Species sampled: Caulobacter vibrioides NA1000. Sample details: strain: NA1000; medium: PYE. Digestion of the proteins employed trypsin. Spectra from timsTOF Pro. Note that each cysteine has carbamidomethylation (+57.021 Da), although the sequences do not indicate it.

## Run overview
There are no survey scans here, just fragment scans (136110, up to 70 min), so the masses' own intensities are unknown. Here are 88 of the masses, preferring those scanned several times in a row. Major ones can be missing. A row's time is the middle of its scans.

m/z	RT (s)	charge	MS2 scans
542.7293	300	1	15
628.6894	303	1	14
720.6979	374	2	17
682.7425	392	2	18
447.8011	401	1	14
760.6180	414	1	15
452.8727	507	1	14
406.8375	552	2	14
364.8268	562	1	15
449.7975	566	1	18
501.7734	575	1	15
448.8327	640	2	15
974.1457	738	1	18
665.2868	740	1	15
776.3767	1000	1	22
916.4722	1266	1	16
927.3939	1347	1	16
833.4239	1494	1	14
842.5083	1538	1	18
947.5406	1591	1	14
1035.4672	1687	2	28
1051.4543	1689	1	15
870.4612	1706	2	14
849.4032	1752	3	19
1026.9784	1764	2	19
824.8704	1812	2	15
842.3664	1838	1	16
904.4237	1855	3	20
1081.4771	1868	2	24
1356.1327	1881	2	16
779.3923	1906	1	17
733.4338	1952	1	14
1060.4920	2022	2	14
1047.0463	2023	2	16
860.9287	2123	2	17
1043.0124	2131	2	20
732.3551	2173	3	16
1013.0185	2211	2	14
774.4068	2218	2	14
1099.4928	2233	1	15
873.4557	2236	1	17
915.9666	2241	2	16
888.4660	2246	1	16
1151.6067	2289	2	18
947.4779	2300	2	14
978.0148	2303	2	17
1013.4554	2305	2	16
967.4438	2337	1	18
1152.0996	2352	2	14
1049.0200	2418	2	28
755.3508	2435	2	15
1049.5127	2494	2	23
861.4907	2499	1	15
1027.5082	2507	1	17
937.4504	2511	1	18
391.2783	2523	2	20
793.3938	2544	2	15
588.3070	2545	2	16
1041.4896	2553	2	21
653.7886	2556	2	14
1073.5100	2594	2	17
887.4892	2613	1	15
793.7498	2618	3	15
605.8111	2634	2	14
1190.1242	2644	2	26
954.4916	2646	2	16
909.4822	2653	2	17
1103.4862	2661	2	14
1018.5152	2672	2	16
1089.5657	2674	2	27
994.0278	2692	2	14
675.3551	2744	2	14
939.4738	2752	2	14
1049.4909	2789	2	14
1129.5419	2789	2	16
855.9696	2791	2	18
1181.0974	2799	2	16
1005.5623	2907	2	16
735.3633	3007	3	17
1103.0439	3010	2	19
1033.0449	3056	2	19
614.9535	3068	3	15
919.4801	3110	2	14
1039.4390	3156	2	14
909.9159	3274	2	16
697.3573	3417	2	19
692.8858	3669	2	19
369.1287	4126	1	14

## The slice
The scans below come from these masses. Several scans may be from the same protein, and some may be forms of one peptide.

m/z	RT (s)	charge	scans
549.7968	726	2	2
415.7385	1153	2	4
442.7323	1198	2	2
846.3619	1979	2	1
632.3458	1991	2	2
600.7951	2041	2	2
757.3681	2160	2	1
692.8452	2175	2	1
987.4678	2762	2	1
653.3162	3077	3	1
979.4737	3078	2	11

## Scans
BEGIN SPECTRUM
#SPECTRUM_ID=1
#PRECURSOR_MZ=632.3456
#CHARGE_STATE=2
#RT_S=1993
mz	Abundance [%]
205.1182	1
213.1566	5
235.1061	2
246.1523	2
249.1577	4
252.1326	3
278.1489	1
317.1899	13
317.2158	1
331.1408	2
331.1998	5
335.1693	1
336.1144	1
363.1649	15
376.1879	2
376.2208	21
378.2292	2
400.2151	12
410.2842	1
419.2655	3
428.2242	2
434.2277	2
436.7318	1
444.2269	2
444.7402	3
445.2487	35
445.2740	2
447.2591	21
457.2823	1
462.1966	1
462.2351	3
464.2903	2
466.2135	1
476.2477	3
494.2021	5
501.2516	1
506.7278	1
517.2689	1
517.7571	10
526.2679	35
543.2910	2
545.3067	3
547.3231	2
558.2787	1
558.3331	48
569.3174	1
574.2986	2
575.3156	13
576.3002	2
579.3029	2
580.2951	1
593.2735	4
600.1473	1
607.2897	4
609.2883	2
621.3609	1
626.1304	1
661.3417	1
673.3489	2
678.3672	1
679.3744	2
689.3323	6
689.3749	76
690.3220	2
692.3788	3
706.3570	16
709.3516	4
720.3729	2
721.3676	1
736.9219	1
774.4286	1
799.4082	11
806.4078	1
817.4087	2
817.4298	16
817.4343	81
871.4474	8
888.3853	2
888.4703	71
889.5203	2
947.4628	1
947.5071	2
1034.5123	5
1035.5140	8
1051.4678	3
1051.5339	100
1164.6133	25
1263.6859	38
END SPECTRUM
Assignments: 213.1566 (b2), 235.1061 (YA internal), 246.1523 (y2), 317.1899 (y3), 331.1408 (AQM internal), 363.1649 (YAQ internal), 376.2208 (b3), 419.2655 (a4), 428.2242 (y4-NH3), 444.2269 (AQMI internal), 444.7402 (y8(2+)), 445.2487 (y4), 447.2591 (b4), 476.2477 (IYAQ internal), 494.2021 (YAQM internal), 517.7571 (y9-NH3(2+)), 526.2679 (y9(2+)), 547.3231 (a5), 558.3331 (y5), 574.2986 (y10-NH3(2+)), 575.3156 (b5), 689.3323 (b6-NH3), 689.3749 (y6), 706.3570 (b6), 817.4343 (y7), 871.4474 (y8-NH3), 888.4703 (y8), 947.5071 (b8), 1034.5123 (y9-NH3), 1051.5339 (y9), 1164.6133 (y10), 1263.6859 (p)
Candidate: VIYAQMIQAAR
Reliability: almost certain, 99%
From: TetR family transcriptional regulator (CCNA_00769, A0A0H3C4K4)

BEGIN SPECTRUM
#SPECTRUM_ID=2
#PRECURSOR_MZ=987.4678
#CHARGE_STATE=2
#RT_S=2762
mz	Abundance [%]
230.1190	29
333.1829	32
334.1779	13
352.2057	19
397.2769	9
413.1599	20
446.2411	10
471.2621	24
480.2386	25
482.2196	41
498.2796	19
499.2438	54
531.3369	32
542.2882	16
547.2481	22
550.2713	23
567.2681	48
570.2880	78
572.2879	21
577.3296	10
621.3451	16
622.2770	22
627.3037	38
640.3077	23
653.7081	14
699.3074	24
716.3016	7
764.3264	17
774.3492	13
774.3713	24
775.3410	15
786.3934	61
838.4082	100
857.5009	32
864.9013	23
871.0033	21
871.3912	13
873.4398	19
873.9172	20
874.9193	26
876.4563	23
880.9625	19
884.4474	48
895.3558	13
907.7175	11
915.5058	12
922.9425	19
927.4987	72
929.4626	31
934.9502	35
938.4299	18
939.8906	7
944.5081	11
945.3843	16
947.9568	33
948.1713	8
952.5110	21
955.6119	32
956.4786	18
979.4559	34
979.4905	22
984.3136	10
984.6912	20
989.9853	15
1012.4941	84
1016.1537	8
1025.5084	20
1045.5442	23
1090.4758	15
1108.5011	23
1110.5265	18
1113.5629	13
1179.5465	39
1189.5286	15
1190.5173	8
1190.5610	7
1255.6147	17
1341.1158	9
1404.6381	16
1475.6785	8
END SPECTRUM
Assignments: 333.1829 (y3), 480.2386 (y4), 482.2196 (b5-NH3), 499.2438 (b5), 542.2882 (a6), 567.2681 (y5), 570.2880 (b6), 627.3037 (b7), 774.3492 (b8), 864.9013 (y18-NH3(2+)), 884.4474 (y8), 945.3843 (b10-NH3), 1012.4941 (y10), 1090.4758 (b12), 1113.5629 (y11), 1189.5286 (b13), 1404.6381 (y14), 1475.6785 (y15)
Candidate: DIAQAAGM[Oxidation]STGAVFASFADK
Reliability: almost certain, 99%
From: TetR family transcriptional regulator (CCNA_00769, A0A0H3C4K4)

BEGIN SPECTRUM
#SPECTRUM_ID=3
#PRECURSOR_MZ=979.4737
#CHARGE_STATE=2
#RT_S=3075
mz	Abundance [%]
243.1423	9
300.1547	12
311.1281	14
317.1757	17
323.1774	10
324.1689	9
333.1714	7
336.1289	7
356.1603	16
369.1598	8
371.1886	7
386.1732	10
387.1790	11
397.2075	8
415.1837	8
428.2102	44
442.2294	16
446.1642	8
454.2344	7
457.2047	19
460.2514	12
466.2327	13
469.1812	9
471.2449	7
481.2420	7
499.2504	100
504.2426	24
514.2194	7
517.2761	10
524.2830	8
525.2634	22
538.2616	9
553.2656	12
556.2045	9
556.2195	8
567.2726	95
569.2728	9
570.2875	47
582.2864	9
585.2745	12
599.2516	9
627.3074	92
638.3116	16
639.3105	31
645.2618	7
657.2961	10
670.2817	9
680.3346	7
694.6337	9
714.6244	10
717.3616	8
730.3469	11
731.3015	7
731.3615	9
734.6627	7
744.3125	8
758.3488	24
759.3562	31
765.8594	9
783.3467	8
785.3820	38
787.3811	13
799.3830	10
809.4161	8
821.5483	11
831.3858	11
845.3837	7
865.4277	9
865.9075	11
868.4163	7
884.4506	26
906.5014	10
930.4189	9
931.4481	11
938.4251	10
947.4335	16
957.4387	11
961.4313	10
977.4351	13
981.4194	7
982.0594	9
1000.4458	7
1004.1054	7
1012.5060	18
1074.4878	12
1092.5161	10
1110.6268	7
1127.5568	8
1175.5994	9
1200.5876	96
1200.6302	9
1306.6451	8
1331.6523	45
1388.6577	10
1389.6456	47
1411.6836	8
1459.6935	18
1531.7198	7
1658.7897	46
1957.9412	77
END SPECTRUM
Relative to scan 2, the neutral mass is about 15.99 Da lighter. The peaks in common include scan 2's b5, b6, b7, y5, y8 and y10. Moved by the same mass: that scan's b8 to 758.3488, b12 to 1074.4878, y14 to 1388.6577, y15 to 1459.6935.
Assignments: 300.1547 (b3), 333.1714 (y3), 428.2102 (b4), 481.2420 (b5-H2O), 499.2504 (b5), 553.2656 (b6-NH3), 567.2726 (y5), 570.2875 (b6), 627.3074 (b7), 638.3116 (y6), 730.3469 (y15(2+)), 758.3488 (b8), 765.8594 (y16(2+)), 785.3820 (y7), 845.3837 (b9), 865.4277 (y18(2+)), 884.4506 (y8), 1012.5060 (y10), 1074.4878 (b12), 1200.5876 (y12), 1388.6577 (y14), 1459.6935 (y15), 1658.7897 (y17), 1957.9412 (p)
Candidate: DIAQAAGMSTGAVFASFADK
Reliability: almost certain, 99%
From: TetR family transcriptional regulator (CCNA_00769, A0A0H3C4K4)

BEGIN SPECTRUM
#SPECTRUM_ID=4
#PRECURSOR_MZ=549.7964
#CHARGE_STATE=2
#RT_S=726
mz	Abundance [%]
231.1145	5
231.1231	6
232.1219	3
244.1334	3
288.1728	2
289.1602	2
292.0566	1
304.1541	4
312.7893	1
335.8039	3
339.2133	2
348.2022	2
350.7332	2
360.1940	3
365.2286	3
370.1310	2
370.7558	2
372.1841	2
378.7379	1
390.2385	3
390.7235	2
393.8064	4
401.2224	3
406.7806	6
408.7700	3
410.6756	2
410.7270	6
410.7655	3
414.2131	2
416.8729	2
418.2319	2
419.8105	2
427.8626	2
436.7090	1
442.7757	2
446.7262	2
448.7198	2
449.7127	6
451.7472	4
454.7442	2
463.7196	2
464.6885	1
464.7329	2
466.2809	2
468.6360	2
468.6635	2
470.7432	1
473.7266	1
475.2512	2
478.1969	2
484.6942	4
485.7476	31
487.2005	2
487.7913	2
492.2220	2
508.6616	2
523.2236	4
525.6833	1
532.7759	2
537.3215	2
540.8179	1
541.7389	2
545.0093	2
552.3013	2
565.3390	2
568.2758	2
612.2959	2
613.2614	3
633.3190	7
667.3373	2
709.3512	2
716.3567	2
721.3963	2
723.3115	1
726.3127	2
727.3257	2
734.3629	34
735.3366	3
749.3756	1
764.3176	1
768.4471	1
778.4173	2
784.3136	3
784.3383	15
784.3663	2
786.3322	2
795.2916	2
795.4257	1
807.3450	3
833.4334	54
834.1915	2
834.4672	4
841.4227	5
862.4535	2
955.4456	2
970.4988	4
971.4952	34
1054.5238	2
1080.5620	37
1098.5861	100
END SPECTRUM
Assignments: 348.2022 (b3-NH3), 365.2286 (b3), 466.2809 (b4), 485.7476 (y8(2+)), 565.3390 (b5), 633.3190 (y5), 716.3567 (y6-H2O), 734.3629 (y6), 778.4173 (b7-NH3), 795.4257 (b7), 833.4334 (y7), 970.4988 (y8), 1098.5861 (p)
Candidate: KHVTVTEER
Reliability: almost certain, 99%
From: 3-hydroxybutyryl-CoA dehydratase (CCNA_03613, A0A0H3CC15)

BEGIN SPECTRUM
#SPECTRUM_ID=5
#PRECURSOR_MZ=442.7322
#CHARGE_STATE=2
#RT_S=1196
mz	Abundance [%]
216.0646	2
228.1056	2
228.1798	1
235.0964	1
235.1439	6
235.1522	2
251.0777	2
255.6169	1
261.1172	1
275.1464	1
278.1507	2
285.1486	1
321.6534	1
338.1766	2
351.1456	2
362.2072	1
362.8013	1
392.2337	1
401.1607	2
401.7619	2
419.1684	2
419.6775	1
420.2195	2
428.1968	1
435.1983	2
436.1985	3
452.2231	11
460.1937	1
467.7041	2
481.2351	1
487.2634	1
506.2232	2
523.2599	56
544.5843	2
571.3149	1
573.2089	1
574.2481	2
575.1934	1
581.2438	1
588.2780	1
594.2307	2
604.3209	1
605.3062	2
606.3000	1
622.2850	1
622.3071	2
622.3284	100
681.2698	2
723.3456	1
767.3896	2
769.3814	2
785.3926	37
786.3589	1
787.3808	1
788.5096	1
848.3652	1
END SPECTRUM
Assignments: 235.1439 (a2), 338.1766 (y2), 362.2072 (b3), 435.1983 (y3-NH3), 452.2231 (y3), 523.2599 (y4), 605.3062 (y5-NH3), 622.3284 (y5), 785.3926 (y6)
Candidate: VYVANYR
Reliability: almost certain, 99%
From: TetR family transcriptional regulator (CCNA_00769, A0A0H3C4K4)

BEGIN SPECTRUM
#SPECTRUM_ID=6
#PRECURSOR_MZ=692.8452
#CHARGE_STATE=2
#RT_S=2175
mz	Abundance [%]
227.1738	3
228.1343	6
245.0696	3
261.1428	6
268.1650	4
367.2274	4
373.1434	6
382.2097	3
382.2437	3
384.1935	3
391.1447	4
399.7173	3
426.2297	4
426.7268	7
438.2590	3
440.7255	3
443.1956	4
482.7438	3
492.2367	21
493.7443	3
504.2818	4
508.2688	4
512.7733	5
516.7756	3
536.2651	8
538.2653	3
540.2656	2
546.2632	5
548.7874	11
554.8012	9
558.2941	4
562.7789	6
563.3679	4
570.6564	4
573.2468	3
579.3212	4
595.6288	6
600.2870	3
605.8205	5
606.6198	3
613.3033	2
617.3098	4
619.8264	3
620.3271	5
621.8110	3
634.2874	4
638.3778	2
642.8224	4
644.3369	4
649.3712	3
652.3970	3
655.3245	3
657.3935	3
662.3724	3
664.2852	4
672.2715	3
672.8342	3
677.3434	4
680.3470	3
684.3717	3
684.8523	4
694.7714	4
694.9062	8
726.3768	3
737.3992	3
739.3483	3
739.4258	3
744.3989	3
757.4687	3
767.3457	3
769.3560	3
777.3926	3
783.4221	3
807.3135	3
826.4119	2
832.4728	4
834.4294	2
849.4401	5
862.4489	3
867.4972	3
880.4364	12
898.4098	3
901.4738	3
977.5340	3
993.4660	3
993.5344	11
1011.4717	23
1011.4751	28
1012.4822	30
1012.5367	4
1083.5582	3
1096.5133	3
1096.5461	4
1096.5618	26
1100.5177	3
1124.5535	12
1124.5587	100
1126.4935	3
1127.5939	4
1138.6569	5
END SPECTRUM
Assignments: 261.1428 (y2), 493.7443 (y9(2+)), 508.2688 (a5), 536.2651 (b5), 562.7789 (b11(2+)), 849.4401 (y8), 993.4660 (b10-H2O), 1011.4717 (b10), 1083.5582 (y10), 1096.5618 (a11), 1124.5535 (b11)
Candidate: MIGPHPTGGYILE
Reliability: about even, 60%
Alternative assignments: another sequence or form [about even, 40%]
From: 3-hydroxybutyryl-CoA dehydratase (CCNA_03613, A0A0H3CC15), if the peptide is right

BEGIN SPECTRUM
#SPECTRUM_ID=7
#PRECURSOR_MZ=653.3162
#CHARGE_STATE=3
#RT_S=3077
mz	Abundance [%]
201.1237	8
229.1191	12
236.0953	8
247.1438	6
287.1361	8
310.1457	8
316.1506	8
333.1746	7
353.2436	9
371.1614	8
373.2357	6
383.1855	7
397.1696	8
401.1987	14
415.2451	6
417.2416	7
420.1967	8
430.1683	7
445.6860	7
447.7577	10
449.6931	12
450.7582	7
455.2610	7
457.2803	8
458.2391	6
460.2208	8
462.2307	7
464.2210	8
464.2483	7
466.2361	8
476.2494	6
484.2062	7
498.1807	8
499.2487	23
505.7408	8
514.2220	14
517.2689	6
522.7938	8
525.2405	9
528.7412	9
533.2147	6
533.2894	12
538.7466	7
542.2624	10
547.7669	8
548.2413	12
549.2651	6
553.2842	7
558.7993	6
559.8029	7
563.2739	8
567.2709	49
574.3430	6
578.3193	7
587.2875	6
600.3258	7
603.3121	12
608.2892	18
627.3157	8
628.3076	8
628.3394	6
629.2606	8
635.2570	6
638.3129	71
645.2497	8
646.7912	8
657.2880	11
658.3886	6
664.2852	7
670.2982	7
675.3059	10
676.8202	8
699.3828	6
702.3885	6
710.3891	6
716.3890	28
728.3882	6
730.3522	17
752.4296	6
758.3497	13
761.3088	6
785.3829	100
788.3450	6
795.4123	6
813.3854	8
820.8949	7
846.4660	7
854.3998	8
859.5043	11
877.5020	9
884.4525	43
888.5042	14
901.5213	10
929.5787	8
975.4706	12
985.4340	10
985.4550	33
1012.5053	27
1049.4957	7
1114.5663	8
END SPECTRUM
Same neutral mass as scan 3, at another charge and at about the same time. Shared peaks include scan 3's b8, y3, y5, y6, y7, y8, y10 and y15(2+).
Assignments: 201.1237 (a2), 229.1191 (b2), 316.1506 (y3-NH3), 333.1746 (y3), 462.2307 (y4-H2O), 499.2487 (b5), 549.2651 (y5-H2O), 567.2709 (y5), 627.3157 (b7), 638.3129 (y6), 730.3522 (y15(2+)), 758.3497 (b8), 785.3829 (y7), 820.8949 (y17-H2O(2+)), 884.4525 (y8), 985.4340 (b11-H2O), 1012.5053 (y10)
Candidate: DIAQAAGMSTGAVFASFADK
Reliability: almost certain, 99%
From: TetR family transcriptional regulator (CCNA_00769, A0A0H3C4K4)

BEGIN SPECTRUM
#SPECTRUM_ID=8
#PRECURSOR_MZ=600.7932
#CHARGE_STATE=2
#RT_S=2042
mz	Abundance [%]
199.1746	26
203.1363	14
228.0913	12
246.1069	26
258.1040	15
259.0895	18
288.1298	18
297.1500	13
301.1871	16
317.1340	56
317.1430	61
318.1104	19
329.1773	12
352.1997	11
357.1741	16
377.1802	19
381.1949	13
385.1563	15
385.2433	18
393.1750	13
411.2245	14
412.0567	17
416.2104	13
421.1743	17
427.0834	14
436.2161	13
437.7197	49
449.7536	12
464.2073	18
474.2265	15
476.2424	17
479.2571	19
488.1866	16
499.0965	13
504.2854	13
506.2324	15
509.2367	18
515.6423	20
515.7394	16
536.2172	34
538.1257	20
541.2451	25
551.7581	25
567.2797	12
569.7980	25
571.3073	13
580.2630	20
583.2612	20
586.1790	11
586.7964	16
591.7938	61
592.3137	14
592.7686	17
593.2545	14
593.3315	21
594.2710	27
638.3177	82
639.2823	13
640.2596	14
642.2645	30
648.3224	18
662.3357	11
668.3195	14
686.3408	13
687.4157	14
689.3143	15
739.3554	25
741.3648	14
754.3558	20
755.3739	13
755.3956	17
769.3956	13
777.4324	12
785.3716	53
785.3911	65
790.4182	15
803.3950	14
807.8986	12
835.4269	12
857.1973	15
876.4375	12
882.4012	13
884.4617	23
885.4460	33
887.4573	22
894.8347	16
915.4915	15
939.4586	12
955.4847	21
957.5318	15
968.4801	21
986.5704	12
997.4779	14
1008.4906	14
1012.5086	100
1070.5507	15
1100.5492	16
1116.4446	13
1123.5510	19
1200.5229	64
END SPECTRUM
Relative to scan 7, this peptide measures about 757.35 Da lighter. Shared peaks include that scan's y5, y6, y7, y8 and y10.
Assignments: 246.1069 (b3), 317.1430 (b4), 377.1802 (ASFA internal), 416.2104 (b5), 421.1743 (SFAD internal), 567.2797 (y5), 591.7938 (p-H2O(2+)), 638.3177 (y6), 785.3911 (y7), 884.4617 (y8), 939.4586 (b10), 955.4847 (y9), 1012.5086 (y10)
Candidate: STGAVFASFADK
Reliability: almost certain, 99%
From: TetR family transcriptional regulator (CCNA_00769, A0A0H3C4K4)

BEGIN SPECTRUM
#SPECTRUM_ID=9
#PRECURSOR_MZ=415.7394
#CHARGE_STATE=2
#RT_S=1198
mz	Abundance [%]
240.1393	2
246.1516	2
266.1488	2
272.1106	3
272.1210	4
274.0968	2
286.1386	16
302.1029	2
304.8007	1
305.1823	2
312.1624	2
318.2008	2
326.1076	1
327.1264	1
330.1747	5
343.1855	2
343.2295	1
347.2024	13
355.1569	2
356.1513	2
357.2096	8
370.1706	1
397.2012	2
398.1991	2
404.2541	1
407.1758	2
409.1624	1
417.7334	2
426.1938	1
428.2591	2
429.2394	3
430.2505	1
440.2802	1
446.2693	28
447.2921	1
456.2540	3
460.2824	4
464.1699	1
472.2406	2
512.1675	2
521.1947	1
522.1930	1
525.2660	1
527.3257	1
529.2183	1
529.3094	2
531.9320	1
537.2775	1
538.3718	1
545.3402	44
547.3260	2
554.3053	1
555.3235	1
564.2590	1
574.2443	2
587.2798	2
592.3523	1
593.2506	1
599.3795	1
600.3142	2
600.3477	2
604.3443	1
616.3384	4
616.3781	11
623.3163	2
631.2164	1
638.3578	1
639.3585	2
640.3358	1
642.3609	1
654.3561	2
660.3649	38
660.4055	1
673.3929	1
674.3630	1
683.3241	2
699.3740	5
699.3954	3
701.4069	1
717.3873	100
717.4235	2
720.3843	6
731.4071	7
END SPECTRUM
Assignments: 246.1516 (y2), 272.1210 (GDV internal), 286.1386 (b3), 330.1747 (y3-NH3), 347.2024 (y3), 428.2591 (y4-H2O), 429.2394 (y4-NH3), 446.2693 (y4), 527.3257 (y5-H2O), 545.3402 (y5), 642.3609 (y6-H2O), 660.3649 (y6), 699.3740 (y7-H2O), 717.3873 (y7)
Candidate: IGDVVTAR
Reliability: almost certain, 99%
From: 3-hydroxybutyryl-CoA dehydratase (CCNA_03613, A0A0H3CC15)

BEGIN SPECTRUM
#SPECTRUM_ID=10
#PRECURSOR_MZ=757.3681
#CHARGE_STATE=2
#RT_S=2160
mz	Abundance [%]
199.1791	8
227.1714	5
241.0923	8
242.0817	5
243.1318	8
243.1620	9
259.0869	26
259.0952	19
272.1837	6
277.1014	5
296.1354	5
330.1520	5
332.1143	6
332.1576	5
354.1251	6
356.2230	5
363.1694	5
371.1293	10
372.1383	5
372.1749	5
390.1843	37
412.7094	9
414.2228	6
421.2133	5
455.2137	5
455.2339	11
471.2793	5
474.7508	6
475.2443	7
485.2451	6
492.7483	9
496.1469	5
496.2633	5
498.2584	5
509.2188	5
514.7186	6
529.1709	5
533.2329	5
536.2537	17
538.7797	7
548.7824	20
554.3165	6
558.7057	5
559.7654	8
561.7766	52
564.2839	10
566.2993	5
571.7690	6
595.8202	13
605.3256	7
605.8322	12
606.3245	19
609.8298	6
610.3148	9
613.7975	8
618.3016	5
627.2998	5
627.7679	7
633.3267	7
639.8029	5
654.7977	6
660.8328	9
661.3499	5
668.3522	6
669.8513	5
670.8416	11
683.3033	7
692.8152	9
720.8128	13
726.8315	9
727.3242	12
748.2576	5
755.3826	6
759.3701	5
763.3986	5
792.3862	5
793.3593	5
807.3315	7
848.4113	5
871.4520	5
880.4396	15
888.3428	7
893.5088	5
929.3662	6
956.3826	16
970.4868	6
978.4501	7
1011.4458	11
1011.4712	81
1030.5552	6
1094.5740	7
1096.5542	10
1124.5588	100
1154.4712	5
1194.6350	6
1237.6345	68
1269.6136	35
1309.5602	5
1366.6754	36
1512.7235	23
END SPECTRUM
Assignments: 259.0952 (y2-H2O), 277.1014 (y2), 372.1749 (y3-H2O), 390.1843 (y3), 605.3256 (a6), 610.3148 (b12-H2O(2+)), 633.3267 (b6), 848.4113 (b9), 1011.4712 (b10), 1096.5542 (a11), 1124.5588 (b11), 1237.6345 (b12), 1269.6136 (y12), 1366.6754 (b13)
Candidate: MIGPHPTGGYILEE
Reliability: almost certain, 99%
From: 3-hydroxybutyryl-CoA dehydratase (CCNA_03613, A0A0H3CC15)

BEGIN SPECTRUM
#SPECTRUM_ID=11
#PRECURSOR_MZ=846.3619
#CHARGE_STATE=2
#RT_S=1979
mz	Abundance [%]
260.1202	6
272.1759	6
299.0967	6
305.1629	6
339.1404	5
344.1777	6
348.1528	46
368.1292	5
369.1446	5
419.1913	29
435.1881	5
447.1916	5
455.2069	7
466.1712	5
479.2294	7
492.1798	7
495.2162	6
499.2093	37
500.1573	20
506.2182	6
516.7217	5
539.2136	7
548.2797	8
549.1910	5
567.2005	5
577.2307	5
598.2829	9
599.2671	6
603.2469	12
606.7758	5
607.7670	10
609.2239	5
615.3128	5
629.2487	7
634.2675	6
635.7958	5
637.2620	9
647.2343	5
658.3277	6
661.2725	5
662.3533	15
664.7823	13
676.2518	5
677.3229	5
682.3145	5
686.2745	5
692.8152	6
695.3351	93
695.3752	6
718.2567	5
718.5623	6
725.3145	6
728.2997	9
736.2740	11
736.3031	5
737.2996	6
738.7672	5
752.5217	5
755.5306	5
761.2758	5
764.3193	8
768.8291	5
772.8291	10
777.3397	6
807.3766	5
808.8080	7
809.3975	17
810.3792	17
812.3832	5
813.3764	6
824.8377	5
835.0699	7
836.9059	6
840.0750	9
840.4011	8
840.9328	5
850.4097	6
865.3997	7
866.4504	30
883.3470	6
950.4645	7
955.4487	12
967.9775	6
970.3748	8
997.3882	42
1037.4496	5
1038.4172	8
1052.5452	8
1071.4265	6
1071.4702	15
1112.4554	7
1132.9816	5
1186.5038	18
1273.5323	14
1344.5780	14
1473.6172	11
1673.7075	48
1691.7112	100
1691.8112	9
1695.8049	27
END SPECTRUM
Assignments: 348.1528 (b3), 419.1913 (b4), 499.2093 (y4), 506.2182 (b5), 548.2797 (PVHVD internal), 598.2829 (y5), 603.2469 (b6-H2O), 637.2620 (y11(2+)), 677.3229 (y6-H2O), 695.3351 (y6), 718.2567 (b7-H2O), 728.2997 (y13-H2O(2+)), 736.2740 (b7), 737.2996 (y13(2+)), 764.3193 (b14-NH3(2+)), 772.8291 (b14(2+)), 883.3470 (b8), 997.3882 (b9), 1071.4702 (y9), 1186.5038 (y10), 1273.5323 (y11), 1344.5780 (y12), 1473.6172 (y13), 1691.7112 (p)
Candidate: FAEASDDFNPVHVDE
Reliability: almost certain, 99%
From: 3-hydroxybutyryl-CoA dehydratase (CCNA_03613, A0A0H3CC15)

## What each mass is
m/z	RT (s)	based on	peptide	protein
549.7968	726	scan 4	KHVTVTEER	3-hydroxybutyryl-CoA dehydratase (A0A0H3CC15)
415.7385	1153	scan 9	IGDVVTAR	3-hydroxybutyryl-CoA dehydratase (A0A0H3CC15)
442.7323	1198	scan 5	VYVANYR	TetR family transcriptional regulator (A0A0H3C4K4)
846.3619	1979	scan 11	FAEASDDFNPVHVDE	3-hydroxybutyryl-CoA dehydratase (A0A0H3CC15)
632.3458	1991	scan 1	VIYAQMIQAAR	TetR family transcriptional regulator (A0A0H3C4K4)
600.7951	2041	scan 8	STGAVFASFADK	TetR family transcriptional regulator (A0A0H3C4K4)
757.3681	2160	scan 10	MIGPHPTGGYILEE	3-hydroxybutyryl-CoA dehydratase (A0A0H3CC15)
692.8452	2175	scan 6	MIGPHPTGGYILE (uncertain)	3-hydroxybutyryl-CoA dehydratase (A0A0H3CC15), if the peptide is right
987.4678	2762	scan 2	DIAQAAGM[Oxidation]STGAVFASFADK	TetR family transcriptional regulator (A0A0H3C4K4)
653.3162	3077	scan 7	DIAQAAGMSTGAVFASFADK	TetR family transcriptional regulator (A0A0H3C4K4)
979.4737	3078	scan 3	DIAQAAGMSTGAVFASFADK	TetR family transcriptional regulator (A0A0H3C4K4)

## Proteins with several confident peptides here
- Scans 1, 2, 3, 5, 7 and 8: 4 peptides of TetR family transcriptional regulator (CCNA_00769, A0A0H3C4K4). These scans cover residues 52-71, 85-95 and 180-186 of its 215 residues.
- Scans 4, 9, 10 and 11: 4 peptides of 3-hydroxybutyryl-CoA dehydratase (CCNA_03613, A0A0H3CC15). These scans cover residues 1-14, 23-31, 35-49 and 99-106 of its 150 residues. Scan 6 may belong here too.